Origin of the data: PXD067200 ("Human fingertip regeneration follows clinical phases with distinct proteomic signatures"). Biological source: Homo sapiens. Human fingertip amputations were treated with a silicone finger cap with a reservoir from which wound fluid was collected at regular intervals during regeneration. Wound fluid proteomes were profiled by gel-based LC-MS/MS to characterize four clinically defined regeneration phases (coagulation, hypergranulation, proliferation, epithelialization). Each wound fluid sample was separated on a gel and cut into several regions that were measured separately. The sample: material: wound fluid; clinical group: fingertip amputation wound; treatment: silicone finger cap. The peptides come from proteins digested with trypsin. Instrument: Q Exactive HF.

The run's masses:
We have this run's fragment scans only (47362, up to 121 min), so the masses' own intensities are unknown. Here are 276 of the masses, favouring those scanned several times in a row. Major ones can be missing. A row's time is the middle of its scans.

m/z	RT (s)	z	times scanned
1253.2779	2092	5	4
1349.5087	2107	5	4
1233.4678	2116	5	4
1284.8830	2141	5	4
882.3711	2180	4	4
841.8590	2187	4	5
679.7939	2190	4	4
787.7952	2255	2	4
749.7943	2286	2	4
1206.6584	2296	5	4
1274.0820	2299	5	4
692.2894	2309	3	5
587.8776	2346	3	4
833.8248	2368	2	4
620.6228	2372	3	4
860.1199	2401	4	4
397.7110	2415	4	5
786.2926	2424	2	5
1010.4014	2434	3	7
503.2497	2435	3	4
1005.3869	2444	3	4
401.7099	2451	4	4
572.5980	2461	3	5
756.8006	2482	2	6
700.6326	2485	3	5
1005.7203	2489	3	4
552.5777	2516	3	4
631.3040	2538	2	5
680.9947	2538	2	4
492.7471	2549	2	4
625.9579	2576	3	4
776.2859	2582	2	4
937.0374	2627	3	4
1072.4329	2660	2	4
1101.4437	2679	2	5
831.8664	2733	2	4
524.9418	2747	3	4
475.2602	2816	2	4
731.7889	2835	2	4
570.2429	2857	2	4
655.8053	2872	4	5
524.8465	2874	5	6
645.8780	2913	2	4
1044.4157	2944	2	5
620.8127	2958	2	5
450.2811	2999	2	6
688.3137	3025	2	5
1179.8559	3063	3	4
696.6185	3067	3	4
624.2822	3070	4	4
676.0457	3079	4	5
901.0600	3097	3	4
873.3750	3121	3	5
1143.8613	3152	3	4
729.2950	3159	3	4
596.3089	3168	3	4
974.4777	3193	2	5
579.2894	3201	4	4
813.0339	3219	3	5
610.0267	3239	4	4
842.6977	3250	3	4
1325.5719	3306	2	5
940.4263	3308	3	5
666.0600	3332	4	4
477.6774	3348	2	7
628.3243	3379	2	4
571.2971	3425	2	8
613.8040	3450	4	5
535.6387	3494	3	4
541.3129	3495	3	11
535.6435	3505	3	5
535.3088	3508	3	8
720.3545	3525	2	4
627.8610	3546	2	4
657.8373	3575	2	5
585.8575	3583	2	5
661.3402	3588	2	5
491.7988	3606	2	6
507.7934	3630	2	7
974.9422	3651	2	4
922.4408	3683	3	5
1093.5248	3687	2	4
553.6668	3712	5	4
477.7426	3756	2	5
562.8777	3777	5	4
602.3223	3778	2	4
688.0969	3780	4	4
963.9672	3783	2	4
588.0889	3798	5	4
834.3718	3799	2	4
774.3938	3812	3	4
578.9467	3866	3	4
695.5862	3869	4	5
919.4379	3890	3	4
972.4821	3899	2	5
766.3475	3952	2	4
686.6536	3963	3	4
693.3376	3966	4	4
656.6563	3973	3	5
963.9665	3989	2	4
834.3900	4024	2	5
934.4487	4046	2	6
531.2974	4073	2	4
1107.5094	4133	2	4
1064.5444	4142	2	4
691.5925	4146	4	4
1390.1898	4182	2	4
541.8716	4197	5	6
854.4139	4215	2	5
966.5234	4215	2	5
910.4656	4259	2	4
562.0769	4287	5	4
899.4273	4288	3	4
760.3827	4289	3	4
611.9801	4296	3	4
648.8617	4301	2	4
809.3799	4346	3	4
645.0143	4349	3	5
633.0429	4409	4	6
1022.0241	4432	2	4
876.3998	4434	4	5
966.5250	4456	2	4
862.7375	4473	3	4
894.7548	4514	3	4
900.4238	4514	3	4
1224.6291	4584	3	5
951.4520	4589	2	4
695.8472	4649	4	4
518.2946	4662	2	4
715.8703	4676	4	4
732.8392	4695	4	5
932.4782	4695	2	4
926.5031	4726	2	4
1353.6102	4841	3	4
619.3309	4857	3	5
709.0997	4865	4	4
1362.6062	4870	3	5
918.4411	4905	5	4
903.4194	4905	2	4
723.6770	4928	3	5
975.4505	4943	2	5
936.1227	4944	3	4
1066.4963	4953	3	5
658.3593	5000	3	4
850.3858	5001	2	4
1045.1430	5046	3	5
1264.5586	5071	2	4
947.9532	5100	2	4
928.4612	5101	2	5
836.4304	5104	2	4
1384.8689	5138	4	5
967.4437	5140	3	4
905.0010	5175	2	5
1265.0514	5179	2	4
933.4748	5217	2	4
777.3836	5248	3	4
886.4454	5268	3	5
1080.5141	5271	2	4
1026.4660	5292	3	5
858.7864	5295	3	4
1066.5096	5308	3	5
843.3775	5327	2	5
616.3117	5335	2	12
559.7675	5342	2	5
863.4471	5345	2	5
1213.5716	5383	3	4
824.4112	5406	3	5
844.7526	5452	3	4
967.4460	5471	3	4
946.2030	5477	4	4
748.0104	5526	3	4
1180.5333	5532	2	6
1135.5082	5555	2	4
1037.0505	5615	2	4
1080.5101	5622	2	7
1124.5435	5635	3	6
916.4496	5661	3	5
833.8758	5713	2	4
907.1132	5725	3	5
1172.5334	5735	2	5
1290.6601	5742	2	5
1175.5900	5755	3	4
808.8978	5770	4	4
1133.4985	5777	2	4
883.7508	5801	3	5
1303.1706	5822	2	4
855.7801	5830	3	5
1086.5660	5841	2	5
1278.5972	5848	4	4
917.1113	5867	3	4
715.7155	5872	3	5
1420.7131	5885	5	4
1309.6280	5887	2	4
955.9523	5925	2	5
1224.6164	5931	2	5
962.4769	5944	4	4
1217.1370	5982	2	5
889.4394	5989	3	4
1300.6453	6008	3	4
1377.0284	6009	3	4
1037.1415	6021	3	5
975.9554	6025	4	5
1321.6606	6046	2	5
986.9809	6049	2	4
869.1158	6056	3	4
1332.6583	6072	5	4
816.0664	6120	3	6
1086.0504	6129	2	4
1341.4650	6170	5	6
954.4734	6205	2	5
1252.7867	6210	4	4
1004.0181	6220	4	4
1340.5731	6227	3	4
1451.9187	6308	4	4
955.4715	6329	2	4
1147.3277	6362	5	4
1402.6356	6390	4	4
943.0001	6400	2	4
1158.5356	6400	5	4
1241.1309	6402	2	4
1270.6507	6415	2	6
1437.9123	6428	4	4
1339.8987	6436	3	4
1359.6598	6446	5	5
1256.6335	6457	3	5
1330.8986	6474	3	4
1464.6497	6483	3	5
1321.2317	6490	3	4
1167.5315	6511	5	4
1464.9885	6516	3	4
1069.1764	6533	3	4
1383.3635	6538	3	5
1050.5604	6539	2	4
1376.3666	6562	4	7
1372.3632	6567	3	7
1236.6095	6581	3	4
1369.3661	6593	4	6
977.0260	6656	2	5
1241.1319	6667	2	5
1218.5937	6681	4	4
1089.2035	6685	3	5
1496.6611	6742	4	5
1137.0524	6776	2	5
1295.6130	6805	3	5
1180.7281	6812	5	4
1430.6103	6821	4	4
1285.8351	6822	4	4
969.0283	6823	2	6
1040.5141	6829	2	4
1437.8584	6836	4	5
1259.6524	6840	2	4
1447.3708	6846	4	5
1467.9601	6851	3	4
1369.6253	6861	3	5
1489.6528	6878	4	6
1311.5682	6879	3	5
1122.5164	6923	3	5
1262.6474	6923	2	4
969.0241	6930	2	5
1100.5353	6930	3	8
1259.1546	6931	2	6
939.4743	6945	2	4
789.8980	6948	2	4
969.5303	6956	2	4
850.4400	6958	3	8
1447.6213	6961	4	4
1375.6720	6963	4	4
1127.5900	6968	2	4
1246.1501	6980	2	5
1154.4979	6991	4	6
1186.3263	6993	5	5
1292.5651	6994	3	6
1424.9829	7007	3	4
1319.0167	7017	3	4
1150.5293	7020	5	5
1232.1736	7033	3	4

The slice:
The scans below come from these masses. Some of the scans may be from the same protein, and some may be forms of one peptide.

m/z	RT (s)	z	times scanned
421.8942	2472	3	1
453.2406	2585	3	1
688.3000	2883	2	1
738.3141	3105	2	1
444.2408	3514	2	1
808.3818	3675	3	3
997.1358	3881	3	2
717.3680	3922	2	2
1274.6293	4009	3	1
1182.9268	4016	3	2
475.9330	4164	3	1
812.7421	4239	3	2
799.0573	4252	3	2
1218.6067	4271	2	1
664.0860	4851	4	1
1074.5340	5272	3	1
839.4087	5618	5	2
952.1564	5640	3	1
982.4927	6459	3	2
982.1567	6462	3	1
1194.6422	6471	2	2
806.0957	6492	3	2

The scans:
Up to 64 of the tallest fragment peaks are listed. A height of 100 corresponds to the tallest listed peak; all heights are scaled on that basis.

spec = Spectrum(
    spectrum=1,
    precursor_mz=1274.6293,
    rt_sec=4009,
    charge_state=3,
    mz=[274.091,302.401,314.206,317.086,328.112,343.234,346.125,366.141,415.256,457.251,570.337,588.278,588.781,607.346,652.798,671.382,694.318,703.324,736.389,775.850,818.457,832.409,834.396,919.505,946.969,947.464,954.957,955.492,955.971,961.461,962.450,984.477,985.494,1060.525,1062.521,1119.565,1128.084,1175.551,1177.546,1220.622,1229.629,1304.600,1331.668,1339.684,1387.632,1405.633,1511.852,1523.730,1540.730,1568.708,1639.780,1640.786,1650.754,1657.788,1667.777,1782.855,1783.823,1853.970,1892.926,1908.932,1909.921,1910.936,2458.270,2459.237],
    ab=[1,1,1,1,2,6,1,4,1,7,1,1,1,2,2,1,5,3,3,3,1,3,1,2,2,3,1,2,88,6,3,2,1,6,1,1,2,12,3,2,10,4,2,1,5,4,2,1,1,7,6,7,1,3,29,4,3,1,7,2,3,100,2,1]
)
Fragment ions: none
Leading candidate: no reliable match

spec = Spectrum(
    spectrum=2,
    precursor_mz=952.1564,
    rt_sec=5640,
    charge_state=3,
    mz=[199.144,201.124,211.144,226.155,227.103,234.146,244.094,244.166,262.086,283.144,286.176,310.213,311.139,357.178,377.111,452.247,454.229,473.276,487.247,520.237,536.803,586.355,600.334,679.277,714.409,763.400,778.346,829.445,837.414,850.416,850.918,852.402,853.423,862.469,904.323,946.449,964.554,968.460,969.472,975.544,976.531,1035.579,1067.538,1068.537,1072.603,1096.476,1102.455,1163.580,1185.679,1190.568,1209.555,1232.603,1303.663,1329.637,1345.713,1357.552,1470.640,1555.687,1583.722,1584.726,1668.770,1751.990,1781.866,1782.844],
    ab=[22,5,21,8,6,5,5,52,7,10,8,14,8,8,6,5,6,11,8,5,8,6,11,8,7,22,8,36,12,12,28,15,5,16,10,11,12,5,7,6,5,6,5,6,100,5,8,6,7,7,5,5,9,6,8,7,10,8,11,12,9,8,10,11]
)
Fragment ions: none
Leading candidate: no confident match

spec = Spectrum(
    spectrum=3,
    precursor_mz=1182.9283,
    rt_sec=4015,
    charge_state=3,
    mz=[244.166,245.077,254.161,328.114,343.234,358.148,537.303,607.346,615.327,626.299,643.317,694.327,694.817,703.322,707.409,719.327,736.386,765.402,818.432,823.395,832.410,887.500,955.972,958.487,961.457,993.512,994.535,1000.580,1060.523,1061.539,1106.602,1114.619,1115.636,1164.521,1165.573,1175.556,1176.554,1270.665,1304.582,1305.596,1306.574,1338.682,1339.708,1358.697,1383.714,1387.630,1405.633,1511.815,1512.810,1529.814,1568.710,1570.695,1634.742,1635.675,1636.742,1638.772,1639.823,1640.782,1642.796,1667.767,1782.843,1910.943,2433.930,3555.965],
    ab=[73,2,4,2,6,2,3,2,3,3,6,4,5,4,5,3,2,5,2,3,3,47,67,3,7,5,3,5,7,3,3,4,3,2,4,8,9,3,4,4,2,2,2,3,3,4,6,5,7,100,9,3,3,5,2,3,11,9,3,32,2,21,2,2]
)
Fragment ions:
y19 2+: 1061.54
b11: 1165.57
b15-H2O: 1667.77
Leading candidate: SPPREGAYIHGLFMEGAC[+57.0215]WDTQAGIITEAKLK 0.35

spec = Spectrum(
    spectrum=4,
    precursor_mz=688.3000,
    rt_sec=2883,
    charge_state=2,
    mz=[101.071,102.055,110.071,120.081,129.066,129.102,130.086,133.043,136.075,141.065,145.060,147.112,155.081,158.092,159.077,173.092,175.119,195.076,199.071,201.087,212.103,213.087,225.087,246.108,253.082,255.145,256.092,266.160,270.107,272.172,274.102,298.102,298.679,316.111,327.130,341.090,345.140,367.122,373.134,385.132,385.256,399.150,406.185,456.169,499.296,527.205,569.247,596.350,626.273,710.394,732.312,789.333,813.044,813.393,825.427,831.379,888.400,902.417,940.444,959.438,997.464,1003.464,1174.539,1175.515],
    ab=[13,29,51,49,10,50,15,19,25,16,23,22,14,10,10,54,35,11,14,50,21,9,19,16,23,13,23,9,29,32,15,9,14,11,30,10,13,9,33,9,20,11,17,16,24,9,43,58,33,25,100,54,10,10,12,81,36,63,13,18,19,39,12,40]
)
Fragment ions:
y1: 175.12
y3: 406.19
y4: 569.25
y5: 732.31
y6: 831.38
y7: 902.42
y8: 1003.46
y9: 1175.52
b2: 201.09
b3: 373.13
y1-NH3: 158.09
b4-H2O: 456.17
b5-H2O: 527.21
b6-H2O: 626.27
b7-H2O: 789.33
a2: 173.09
a3: 345.14
int(D[+57.0215]T-CO): 246.11
int(D[+57.0215]T-H2O): 256.09
int(D[+57.0215]T): 274.10
Imm-E: 102.06
Imm-C(cam): 133.04
Imm-Y: 136.08
Leading candidate: AED[+57.0215]TAVYYC[+57.0215]AR 0.90

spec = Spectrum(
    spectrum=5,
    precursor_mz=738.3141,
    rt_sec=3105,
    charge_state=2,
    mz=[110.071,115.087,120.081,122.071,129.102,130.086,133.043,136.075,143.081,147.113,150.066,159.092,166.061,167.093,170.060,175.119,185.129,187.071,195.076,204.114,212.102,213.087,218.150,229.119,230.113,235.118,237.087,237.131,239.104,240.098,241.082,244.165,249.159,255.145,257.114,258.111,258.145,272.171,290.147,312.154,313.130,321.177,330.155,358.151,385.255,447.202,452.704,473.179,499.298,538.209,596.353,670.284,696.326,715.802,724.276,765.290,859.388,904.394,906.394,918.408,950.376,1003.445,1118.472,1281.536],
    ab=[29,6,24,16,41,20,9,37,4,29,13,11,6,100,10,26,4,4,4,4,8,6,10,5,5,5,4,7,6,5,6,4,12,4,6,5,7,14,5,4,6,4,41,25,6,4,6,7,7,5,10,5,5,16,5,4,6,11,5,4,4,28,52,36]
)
Fragment ions:
y1: 175.12
y6: 696.33
y7: 859.39
y9: 1003.45
y10: 1118.47
y11: 1281.54
b2: 358.15
b3: 473.18
a1: 167.09
a2: 330.16
int(GE): 187.07
Imm-H: 110.07
Imm-F: 120.08
Imm-Y: 136.08
Leading candidate: H[+57.0215]YDGSYSTFGER 0.75; or [+57.0215]-HYDGSYSTFGER 0.15

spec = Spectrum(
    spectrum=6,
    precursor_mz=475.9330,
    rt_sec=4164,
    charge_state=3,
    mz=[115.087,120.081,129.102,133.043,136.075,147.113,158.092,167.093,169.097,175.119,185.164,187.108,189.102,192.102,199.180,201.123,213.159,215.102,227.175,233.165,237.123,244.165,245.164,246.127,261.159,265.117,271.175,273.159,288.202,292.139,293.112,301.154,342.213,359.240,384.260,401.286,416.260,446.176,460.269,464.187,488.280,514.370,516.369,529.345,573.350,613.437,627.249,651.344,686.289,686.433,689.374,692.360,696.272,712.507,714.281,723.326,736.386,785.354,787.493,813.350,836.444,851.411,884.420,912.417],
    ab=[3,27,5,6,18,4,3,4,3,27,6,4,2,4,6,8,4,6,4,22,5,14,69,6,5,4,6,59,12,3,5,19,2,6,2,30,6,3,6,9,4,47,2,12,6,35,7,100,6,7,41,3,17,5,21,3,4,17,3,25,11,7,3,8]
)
Fragment ions:
y1: 175.12
y2: 288.20
y3: 401.29
y4: 514.37
b8: 912.42
y1-NH3: 158.09
y2-NH3: 271.18
y3-NH3: 384.26
a8: 884.42
Imm-F: 120.08
Leading candidate: [-17.0265]-QTFNLNPNLILR 0.90
Likely also present: LFC[+57.0215]LQLR, 2+, precursor 475.27. Ions: b2 261.16, y3 416.26, y4 529.35, y5 689.37, y6 836.44

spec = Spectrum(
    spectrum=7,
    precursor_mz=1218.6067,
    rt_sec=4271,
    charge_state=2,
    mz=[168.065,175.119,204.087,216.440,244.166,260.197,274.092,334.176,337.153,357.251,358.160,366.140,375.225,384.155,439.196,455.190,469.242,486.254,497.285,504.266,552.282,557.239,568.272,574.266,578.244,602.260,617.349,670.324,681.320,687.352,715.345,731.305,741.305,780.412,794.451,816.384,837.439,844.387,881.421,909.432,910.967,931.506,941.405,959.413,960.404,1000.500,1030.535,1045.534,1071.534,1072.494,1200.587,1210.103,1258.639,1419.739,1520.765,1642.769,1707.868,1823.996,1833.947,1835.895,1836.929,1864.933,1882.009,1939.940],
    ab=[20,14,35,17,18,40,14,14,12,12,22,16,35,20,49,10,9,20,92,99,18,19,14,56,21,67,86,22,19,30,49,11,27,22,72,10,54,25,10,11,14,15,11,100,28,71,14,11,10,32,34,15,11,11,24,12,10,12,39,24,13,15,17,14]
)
Fragment ions:
y1: 175.12
y4: 497.29
y7: 794.45
y8: 931.51
y9: 1045.53
y12: 1419.74
y13: 1520.77
y17: 1864.93
b15: 1642.77
b18: 1939.94
precursor-NH3 2+: 1210.10
Leading candidate: SLWNAGTSVTC[+57.0215]TLNHPSLPPQR 0.90

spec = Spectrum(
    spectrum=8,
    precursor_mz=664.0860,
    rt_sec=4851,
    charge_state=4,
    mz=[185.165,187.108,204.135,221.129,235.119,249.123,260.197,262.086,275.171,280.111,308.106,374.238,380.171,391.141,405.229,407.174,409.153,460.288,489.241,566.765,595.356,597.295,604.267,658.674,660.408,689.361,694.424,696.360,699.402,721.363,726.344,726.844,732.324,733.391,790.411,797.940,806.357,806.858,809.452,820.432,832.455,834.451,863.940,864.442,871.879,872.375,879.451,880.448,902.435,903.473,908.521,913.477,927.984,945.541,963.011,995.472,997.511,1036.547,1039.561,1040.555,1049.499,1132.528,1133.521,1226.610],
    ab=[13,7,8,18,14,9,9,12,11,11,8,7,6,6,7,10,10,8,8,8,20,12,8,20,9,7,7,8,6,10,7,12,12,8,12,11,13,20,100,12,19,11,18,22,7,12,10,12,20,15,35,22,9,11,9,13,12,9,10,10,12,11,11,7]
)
Fragment ions:
y2: 204.14
y3: 275.17
y4: 374.24
y6: 689.36
y7: 790.41
y9: 1040.56
y11: 1226.61
y16 2+: 863.94
y17 2+: 913.48
y18 2+: 963.01
y19 2+: 1036.55
y2-NH3: 187.11
y16 2+ 13C: 864.44
Leading candidate: ATFTC[+57.0215]FVVGSDLKDAHLTWEVAGK with an M+1 precursor 0.90

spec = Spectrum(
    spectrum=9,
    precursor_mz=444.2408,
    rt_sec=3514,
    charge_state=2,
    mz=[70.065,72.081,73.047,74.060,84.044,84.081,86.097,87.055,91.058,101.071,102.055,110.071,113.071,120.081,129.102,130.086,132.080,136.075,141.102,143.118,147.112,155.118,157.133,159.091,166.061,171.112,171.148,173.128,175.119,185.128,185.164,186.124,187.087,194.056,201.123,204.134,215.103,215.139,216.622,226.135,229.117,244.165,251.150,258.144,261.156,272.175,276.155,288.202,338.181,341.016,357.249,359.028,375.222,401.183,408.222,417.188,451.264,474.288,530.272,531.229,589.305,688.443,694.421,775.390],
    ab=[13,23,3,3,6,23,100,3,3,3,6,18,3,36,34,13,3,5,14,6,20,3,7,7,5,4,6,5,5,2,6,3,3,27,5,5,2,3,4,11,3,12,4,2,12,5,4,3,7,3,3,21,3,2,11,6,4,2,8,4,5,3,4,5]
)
Fragment ions:
y1: 147.11
y2: 244.17
y3: 357.25
b3: 417.19
b4: 531.23
y1-H2O: 129.10
y1-NH3: 130.09
Imm-P: 70.07
Imm-K-NH3: 84.08
Imm-L/I: 86.10
Imm-N: 87.06
Leading candidate: [+26.0157]-SRM[+15.9949]NLPK 0.30

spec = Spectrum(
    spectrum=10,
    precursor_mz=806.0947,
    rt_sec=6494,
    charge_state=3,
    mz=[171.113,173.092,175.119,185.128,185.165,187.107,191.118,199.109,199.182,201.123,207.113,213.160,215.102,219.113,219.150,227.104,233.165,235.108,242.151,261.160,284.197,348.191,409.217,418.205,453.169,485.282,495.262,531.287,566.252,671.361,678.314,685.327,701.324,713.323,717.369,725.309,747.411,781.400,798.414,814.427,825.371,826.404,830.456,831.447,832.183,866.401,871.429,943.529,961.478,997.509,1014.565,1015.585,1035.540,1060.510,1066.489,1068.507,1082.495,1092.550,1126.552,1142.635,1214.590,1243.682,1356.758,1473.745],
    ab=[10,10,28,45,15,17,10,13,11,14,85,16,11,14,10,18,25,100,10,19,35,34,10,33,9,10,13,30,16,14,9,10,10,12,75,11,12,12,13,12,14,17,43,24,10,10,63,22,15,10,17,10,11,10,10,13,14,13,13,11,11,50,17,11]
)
Fragment ions:
y1: 175.12
y3: 418.21
y4: 531.29
y5: 717.37
y6: 830.46
y7: 943.53
y8: 1014.57
y9: 1142.64
y10: 1243.68
y11: 1356.76
y12 2+: 747.41
b2: 235.11
b3: 348.19
b4: 495.26
b9: 1060.51
b13: 1473.75
a2: 207.11
int(AL): 185.13
int(IF-CO): 233.17
int(IF): 261.16
Leading candidate: AYIFIDEAHITQALIWLS[+27.9949]QR 0.90

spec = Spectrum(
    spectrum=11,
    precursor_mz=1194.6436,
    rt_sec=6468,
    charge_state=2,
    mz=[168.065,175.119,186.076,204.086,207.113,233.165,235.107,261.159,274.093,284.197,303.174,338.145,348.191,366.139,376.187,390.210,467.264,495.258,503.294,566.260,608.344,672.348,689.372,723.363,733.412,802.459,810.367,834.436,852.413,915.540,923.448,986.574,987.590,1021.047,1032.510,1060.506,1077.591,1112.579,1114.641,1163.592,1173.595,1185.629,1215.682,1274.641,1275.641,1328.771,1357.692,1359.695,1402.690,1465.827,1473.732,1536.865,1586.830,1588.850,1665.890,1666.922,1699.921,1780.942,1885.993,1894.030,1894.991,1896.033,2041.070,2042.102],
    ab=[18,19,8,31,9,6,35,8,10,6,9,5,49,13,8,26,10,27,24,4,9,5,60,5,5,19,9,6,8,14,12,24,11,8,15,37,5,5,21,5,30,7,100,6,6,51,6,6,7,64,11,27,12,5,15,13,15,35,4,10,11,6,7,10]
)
Against scan 10, the neutral mass is about 27.99 Da lighter. Recurring here: scan 10's b2, b3, b4, b9, b13 and y1. Moved by the same mass: scan 10's y3 to 390.21, y4 to 503.29, y5 to 689.37, y6 to 802.46, y7 to 915.54.
Fragment ions:
y1: 175.12
y2: 303.17
y3: 390.21
y4: 503.29
y5: 689.37
y6: 802.46
y7: 915.54
y8: 986.57
y9: 1114.64
y10: 1215.68
y11: 1328.77
y12: 1465.83
y12 2+: 733.41
y13: 1536.87
y14: 1665.89
y15: 1780.94
y16: 1894.03
y17: 2041.07
y17 2+: 1021.05
y18 2+: 1077.59
b2: 235.11
b3: 348.19
b4: 495.26
b5: 608.34
b6: 723.36
b7: 852.41
b8: 923.45
b9: 1060.51
b10: 1173.60
b11: 1274.64
b12: 1402.69
b13: 1473.73
b14: 1586.83
b15: 1699.92
b16: 1885.99
y5-NH3: 672.35
a2: 207.11
a4: 467.26
a9: 1032.51
precursor-H2O 2+: 1185.63
int(IF-CO): 233.17
int(IF): 261.16
int(EAH): 338.15
int(FID): 376.19
b11 13C: 1275.64
Leading candidate: AYIFIDEAHITQALIWLSQR 0.99

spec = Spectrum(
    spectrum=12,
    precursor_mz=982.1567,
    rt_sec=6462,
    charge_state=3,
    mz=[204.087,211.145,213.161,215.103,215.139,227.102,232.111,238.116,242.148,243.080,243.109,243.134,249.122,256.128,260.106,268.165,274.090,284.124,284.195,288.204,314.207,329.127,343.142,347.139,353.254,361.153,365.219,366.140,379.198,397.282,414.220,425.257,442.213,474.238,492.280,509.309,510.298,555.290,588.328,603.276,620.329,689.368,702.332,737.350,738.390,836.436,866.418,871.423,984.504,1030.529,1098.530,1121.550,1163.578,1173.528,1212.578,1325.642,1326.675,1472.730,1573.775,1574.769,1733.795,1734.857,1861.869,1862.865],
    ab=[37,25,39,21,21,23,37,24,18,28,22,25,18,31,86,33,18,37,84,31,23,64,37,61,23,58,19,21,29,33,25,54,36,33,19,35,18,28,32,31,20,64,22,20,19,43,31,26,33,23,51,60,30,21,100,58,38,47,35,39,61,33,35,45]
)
Fragment ions:
y2: 288.20
y3: 425.26
y4: 588.33
y5: 689.37
y6: 836.44
y8: 1098.53
y9: 1212.58
y10: 1325.64
y11: 1472.73
y12: 1573.78
y13: 1733.80
y14: 1861.87
y18 2+: 1121.55
b2: 260.11
b3: 347.14
b3-H2O: 329.13
b4-H2O: 442.21
b5-H2O: 555.29
a2: 232.11
int(PL): 211.15
int(LE-CO): 215.14
int(EP): 227.10
int(LQ): 242.15
int(LE): 243.13
int(TF): 249.12
int(PLG): 268.17
int(LGL): 284.20
int(SLL): 314.21
int(C[+57.0215]SL-H2O): 343.14
int(C[+57.0215]SL): 361.15
int(C[+57.0215]SLL): 474.24
int(PLGLQ): 509.31
y12 13C: 1574.77
y14 13C: 1862.87
Leading candidate: VC[+57.0215]SLLEPLGLQC[+57.0215]TFINDFFTYHIR with an M+1 precursor 0.99

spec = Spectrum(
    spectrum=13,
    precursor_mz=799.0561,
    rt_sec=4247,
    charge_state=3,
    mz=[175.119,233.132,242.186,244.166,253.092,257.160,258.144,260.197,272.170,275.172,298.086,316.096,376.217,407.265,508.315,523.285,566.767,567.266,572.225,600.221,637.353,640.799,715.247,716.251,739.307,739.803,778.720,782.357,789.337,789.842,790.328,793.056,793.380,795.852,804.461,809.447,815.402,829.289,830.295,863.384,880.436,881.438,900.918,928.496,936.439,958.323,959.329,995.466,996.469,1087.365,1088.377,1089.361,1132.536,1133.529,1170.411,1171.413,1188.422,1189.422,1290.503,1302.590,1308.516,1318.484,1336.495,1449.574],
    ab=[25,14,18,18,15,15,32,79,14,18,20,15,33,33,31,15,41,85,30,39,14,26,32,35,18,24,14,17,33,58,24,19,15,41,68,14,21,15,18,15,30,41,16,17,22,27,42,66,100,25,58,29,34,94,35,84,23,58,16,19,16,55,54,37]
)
Fragment ions:
y2: 275.17
y3: 376.22
y4: 523.29
y7: 804.46
b13 2+: 739.80
y2-H2O: 257.16
y2-NH3: 258.14
precursor-H2O 3+: 793.06
precursor-NH3 3+: 793.38
Leading candidate: K[+27.9949]GETFSC[+57.0215]M[+15.9949]VGHEALPLAFTQK 0.25; or KGETFS[+27.9949]C[+57.0215]M[+15.9949]VGHEALPLAFTQK 0.05

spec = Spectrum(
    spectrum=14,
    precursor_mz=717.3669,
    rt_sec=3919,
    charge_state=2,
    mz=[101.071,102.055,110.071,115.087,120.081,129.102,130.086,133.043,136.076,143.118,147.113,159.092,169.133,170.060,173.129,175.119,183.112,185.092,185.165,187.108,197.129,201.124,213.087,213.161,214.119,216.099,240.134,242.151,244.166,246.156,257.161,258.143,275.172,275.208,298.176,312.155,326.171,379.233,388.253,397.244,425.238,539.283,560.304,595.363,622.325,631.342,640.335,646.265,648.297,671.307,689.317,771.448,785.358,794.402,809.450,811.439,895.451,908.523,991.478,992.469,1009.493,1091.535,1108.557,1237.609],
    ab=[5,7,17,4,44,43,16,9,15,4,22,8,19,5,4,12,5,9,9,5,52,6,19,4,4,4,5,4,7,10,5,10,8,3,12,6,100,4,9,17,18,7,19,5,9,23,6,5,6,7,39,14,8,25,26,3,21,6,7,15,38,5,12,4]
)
Fragment ions:
y1: 147.11
y2: 275.17
y3: 388.25
y5: 560.30
y6: 631.34
y7: 794.40
y8: 895.45
y9: 1009.49
y10: 1108.56
y11: 1237.61
b2: 197.13
b3: 326.17
b4: 425.24
b5: 539.28
b6: 640.34
y1-H2O: 129.10
y1-NH3: 130.09
y2-H2O: 257.16
y2-NH3: 258.14
y9-H2O: 991.48
y9-NH3: 992.47
y10-NH3: 1091.54
b6-H2O: 622.33
a2: 169.13
a3: 298.18
a4: 397.24
int(VN): 214.12
int(NT): 216.10
int(LQ): 242.15
Imm-Q: 101.07
Imm-E: 102.06
Imm-Y: 136.08
Leading candidate: [+26.0157]-LGEVNTYAGDLQK 0.90

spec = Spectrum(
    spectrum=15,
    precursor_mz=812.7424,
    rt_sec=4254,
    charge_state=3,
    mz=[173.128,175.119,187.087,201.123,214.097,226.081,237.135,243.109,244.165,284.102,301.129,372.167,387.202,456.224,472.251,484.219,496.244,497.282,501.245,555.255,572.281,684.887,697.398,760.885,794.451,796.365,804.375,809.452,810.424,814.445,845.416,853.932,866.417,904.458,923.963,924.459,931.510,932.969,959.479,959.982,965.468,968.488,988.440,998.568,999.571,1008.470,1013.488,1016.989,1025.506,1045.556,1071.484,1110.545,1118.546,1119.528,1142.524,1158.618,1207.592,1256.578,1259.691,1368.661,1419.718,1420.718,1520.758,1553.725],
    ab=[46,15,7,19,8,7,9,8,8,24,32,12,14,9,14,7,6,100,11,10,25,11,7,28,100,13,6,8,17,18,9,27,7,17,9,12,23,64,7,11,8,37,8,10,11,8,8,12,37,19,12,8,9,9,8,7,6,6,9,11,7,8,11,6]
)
Same neutral mass as scan 7, in a different charge state and at about the same time. Recurring here: that scan's y1, y4, y7, y8, y9, y12 and y13.
Fragment ions:
y1: 175.12
y4: 497.28
y6: 697.40
y7: 794.45
y8: 931.51
y9: 1045.56
y11: 1259.69
y12: 1419.72
y13: 1520.76
y13 2+: 760.89
y14 2+: 810.42
y15 2+: 853.93
y16 2+: 904.46
y17 2+: 932.97
y18 2+: 968.49
y19 2+: 1025.51
y20 2+: 1118.55
b2: 201.12
b3: 387.20
b4: 501.25
b5: 572.28
y15-NH3 2+: 845.42
y17-H2O 2+: 923.96
y17-NH3 2+: 924.46
y18-H2O 2+: 959.48
y18-NH3 2+: 959.98
y19-NH3 2+: 1016.99
b4-NH3: 484.22
b5-NH3: 555.26
a2: 173.13
int(NAG): 243.11
int(WN): 301.13
int(WNA): 372.17
y12 13C: 1420.72
Leading candidate: SLWNAGTSVTC[+57.0215]TLNHPSLPPQR 0.99

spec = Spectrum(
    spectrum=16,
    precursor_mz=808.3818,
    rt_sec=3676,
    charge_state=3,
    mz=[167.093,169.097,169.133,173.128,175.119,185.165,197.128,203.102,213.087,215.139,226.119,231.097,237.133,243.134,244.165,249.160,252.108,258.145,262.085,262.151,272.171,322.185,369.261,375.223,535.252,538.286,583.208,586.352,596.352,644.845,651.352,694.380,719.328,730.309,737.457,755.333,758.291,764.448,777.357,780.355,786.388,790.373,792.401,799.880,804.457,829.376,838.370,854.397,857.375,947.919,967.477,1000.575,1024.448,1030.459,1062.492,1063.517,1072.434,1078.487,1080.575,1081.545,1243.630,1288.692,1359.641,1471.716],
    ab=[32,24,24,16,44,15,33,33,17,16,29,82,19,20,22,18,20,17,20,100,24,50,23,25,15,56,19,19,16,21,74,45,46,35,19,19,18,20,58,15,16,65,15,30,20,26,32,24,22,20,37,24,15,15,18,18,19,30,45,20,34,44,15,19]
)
Fragment ions:
y1: 175.12
y2: 262.15
y6: 730.31
y7: 829.38
y19 2+: 1078.49
y19 3+: 719.33
b2: 197.13
a2: 169.13
Leading candidate: VPAPPS[+27.9949]PQPATYTC[+57.0215]VVSHEDSR 0.15; or VPAPPSPQPATYT[+27.9949]C[+57.0215]VVSHEDSR 0.10; or VPAPPSPQPAT[+27.9949]YTC[+57.0215]VVSHEDSR 0.10

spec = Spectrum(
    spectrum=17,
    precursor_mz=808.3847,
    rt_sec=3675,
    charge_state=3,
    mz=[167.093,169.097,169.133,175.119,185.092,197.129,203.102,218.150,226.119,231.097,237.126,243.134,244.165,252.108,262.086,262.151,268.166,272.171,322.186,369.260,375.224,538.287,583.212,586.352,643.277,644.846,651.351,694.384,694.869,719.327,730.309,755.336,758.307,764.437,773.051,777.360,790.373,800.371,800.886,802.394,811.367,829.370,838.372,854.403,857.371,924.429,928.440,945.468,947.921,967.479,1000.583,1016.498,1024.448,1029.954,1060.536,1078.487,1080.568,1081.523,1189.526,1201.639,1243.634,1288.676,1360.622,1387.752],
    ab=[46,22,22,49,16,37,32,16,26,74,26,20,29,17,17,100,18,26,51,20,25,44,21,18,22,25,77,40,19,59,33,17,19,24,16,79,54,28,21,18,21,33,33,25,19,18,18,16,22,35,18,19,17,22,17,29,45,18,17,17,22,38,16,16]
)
Fragment ions:
y1: 175.12
y2: 262.15
y5: 643.28
y6: 730.31
y7: 829.37
y8: 928.44
y10: 1189.53
y14 2+: 811.37
y18 2+: 1029.95
y19 2+: 1078.49
y19 3+: 719.33
b2: 197.13
b3: 268.17
a2: 169.13
Leading candidate: VPAPPS[+27.9949]PQPATYTC[+57.0215]VVSHEDSR 0.80

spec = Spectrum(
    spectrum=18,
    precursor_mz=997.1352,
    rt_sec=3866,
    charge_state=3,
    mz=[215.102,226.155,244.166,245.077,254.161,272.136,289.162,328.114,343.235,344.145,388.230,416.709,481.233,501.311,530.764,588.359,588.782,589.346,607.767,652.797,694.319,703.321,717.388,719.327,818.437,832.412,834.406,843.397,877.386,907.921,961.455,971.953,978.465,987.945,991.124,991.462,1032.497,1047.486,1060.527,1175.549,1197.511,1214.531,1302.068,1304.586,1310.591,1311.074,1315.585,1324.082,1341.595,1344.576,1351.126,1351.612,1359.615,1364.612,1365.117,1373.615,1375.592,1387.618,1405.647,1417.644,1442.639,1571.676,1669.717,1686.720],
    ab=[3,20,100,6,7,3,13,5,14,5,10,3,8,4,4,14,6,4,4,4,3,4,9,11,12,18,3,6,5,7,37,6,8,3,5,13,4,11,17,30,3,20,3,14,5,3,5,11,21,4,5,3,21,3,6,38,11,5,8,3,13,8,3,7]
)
Fragment ions: none
Leading candidate: unidentified

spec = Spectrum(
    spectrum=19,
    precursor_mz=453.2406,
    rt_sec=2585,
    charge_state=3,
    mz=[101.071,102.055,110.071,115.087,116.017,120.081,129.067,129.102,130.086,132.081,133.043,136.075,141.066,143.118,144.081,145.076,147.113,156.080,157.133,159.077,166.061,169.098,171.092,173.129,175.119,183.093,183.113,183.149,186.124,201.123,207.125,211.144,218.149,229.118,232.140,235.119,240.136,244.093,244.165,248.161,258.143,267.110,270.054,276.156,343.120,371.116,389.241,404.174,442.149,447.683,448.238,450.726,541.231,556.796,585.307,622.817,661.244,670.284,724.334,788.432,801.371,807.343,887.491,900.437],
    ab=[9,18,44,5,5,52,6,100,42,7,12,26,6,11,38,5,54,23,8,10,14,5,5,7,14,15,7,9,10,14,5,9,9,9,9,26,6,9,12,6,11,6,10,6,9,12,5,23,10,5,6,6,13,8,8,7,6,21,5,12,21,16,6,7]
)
Fragment ions:
y1: 175.12
y2: 232.14
y6: 788.43
y7: 887.49
y10 2+: 622.82
b2: 229.12
y9-NH3 2+: 556.80
a2: 201.12
Imm-Q: 101.07
Imm-E: 102.06
Leading candidate: IDQNVEELK[+57.0215]GR 0.15; or IDQNVEE[+57.0215]LKGR 0.10; or IDQNVE[+57.0215]ELKGR 0.10

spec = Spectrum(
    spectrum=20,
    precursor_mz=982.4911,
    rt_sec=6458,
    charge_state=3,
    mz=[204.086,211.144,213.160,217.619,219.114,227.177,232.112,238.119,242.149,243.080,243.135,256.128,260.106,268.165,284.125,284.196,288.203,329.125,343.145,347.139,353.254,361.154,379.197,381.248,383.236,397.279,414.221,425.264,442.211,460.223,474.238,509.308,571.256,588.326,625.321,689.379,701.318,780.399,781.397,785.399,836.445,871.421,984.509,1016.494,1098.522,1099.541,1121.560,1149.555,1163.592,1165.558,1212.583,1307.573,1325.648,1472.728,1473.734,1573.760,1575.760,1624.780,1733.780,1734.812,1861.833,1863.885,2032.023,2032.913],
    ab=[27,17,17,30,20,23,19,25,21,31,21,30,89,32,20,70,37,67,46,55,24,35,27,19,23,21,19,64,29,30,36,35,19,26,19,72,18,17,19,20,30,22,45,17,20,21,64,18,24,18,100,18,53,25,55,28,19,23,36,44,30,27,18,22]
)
Fragment ions:
y2: 288.20
y3: 425.26
y4: 588.33
y5: 689.38
y6: 836.45
y8: 1098.52
y9: 1212.58
y10: 1325.65
y11: 1472.73
y12: 1573.76
y13: 1733.78
y14: 1861.83
y16 2+: 1016.49
y18 2+: 1121.56
b2: 260.11
b3: 347.14
b4: 460.22
b3-H2O: 329.13
b4-H2O: 442.21
b7-H2O: 781.40
a2: 232.11
int(PL): 211.14
int(LL): 227.18
int(LQ): 242.15
int(LE): 243.14
int(PLG): 268.17
int(LGL): 284.20
int(C[+57.0215]SL-H2O): 343.15
int(C[+57.0215]SL): 361.15
int(PLGL): 381.25
int(C[+57.0215]SLL): 474.24
int(PLGLQ): 509.31
y11 13C: 1473.73
Leading candidate: VC[+57.0215]SLLEPLGLQC[+57.0215]TFINDFFTYHIR with an M+2 precursor 0.99

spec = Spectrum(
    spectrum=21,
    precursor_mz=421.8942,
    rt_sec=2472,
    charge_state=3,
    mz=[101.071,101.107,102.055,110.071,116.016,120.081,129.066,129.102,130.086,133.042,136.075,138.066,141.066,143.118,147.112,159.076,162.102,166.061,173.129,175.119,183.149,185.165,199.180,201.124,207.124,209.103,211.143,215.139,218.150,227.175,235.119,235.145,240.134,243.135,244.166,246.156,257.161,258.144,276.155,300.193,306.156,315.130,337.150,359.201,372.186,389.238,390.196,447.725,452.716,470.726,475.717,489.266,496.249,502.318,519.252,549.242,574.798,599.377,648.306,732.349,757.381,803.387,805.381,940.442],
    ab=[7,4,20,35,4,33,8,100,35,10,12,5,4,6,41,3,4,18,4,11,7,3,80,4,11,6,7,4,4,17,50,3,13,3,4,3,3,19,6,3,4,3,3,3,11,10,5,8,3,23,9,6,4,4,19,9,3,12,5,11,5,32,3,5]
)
Fragment ions:
y1: 147.11
y3: 390.20
y4: 489.27
y6: 732.35
y7: 803.39
y8: 940.44
y8 2+: 470.73
y9 2+: 519.25
b2: 227.18
y1-H2O: 129.10
y1-NH3: 130.09
y2-H2O: 257.16
y2-NH3: 258.14
y3-H2O: 372.19
a2: 199.18
int(LP-CO): 183.15
int(PH-CO): 207.12
int(HA): 209.10
int(LP): 211.14
int(PH): 235.12
int(PHA): 306.16
int(ANE): 315.13
int(PHANE): 549.24
int(PHANEV): 648.31
Imm-Q: 101.07
Imm-K: 101.11
Imm-E: 102.06
Imm-H: 110.07
Leading candidate: LLPHANEVS[+27.9949]QK 0.90

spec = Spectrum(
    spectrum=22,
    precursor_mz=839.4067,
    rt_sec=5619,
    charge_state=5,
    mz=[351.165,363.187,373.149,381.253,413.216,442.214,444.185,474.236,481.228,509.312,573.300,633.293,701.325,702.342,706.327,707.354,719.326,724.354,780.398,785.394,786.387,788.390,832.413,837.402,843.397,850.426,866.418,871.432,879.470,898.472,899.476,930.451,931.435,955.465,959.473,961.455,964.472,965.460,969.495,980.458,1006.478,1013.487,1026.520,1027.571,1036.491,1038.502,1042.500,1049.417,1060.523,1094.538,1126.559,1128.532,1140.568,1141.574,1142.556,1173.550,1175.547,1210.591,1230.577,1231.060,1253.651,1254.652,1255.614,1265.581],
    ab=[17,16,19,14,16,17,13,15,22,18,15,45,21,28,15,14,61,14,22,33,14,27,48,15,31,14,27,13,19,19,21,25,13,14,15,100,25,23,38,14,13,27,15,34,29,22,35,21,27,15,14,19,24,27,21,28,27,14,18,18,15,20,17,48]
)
Fragment ions:
y6: 706.33
y7: 843.40
y10: 1128.53
y11: 1265.58
y11 2+: 633.29
y20 2+: 1230.58
b5: 573.30
b6: 702.34
b9: 969.50
y16-H2O 2+: 959.47
b4-H2O: 442.21
Leading candidate: VC[+57.0215]SLLEPLGLQC[+57.0215]TFIN[+0.9840]DFFTYHIRHGEVHC[+57.0215]GTNVR with an M+2 precursor 0.45; or VC[+57.0215]SLLEPLGLQC[+57.0215]TFINDFFTYHIRHGEVHC[+57.0215]GTNVR with an M+3 precursor 0.05; or VC[+57.0215]SLLEPLGLQ[+0.9840]C[+57.0215]TFINDFFTYHIRHGEVHC[+57.0215]GTNVR with an M+2 precursor 0.05

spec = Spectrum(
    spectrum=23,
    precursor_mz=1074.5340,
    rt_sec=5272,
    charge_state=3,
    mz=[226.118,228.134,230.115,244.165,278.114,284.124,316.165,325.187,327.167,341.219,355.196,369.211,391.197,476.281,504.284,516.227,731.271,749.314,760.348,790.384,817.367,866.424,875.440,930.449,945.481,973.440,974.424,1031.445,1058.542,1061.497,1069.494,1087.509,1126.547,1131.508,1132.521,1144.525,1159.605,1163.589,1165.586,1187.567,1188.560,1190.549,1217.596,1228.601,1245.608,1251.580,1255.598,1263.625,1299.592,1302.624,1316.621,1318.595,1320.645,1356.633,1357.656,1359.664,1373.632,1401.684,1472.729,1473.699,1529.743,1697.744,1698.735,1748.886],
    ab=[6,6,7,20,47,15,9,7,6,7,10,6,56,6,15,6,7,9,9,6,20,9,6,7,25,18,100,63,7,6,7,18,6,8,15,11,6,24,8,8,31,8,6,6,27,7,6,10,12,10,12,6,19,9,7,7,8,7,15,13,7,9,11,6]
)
Fragment ions: none
Leading candidate: no peptide assigned

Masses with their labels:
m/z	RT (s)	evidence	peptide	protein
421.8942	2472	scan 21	LLPHANEVS[+27.9949]QK	APOA4
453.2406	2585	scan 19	IDQNVEELK[+57.0215]GR (only a guess)	APOA4, if the peptide is right
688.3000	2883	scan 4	AED[+57.0215]TAVYYC[+57.0215]AR	Immunoglobulin alpha-2 heavy chain (P0DOX2) (or a close relative)
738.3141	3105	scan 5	H[+57.0215]YDGSYSTFGER (site uncertain)	A2M
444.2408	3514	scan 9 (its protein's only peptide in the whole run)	[+26.0157]-SRM[+15.9949]NLPK (only a guess)	COG2, if the peptide is right (rests on one peptide)
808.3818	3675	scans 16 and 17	VPAPPS[+27.9949]PQPATYTC[+57.0215]VVSHEDSR (uncertain)	Immunoglobulin delta heavy chain (P0DOX3) (or a close relative), if the peptide is right
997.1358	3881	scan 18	not assigned	-
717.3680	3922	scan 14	[+26.0157]-LGEVNTYAGDLQK	APOA4
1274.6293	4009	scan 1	not assigned	-
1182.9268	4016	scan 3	SPPREGAYIHGLFMEGAC[+57.0215]WDTQAGIITEAKLK (only a guess)	-
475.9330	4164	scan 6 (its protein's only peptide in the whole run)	[-17.0265]-QTFNLNPNLILR	ZNF621 (rests on one peptide)
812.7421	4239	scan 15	SLWNAGTSVTC[+57.0215]TLNHPSLPPQR	Immunoglobulin delta heavy chain (P0DOX3) (or a close relative)
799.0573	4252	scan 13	K[+27.9949]GETFSC[+57.0215]M[+15.9949]VGHEALPLAFTQK (only a guess)	Immunoglobulin alpha-2 heavy chain (P0DOX2) (or a close relative), if the peptide is right
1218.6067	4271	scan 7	SLWNAGTSVTC[+57.0215]TLNHPSLPPQR	Immunoglobulin delta heavy chain (P0DOX3) (or a close relative)
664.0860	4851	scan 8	ATFTC[+57.0215]FVVGSDLKDAHLTWEVAGK with an M+1 precursor	Immunoglobulin delta heavy chain (P0DOX3) (or a close relative)
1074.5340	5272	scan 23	not assigned	-
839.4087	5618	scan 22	VC[+57.0215]SLLEPLGLQC[+57.0215]TFIN[+0.9840]DFFTYHIRHGEVHC[+57.0215]GTNVR with an M+2 precursor (only a guess)	PADI4, if the peptide is right
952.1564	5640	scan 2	not assigned	-
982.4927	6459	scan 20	VC[+57.0215]SLLEPLGLQC[+57.0215]TFINDFFTYHIR with an M+2 precursor	PADI4
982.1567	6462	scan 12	VC[+57.0215]SLLEPLGLQC[+57.0215]TFINDFFTYHIR with an M+1 precursor	PADI4
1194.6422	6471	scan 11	AYIFIDEAHITQALIWLSQR	A2M
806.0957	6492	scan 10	AYIFIDEAHITQALIWLS[+27.9949]QR	A2M

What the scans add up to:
- Scans 5, 10 and 11: 2 peptides of Alpha-2-macroglobulin (A2M, P01023). These scans cover residues 1020-1031 and 1054-1073 of its 1474 residues.
- Scans 7, 8 and 15: 2 peptides of Immunoglobulin delta heavy chain (P0DOX3). These scans cover residues 315-338 and 368-389 of its 512 residues. Each could also come from a close relative. Scans 16 and 17 may belong here too.
- Scans 14 and 21: 2 peptides of Apolipoprotein A-IV (APOA4, P06727). These scans cover residues 66-78 and 113-123 of its 396 residues. Scan 19 may belong here too.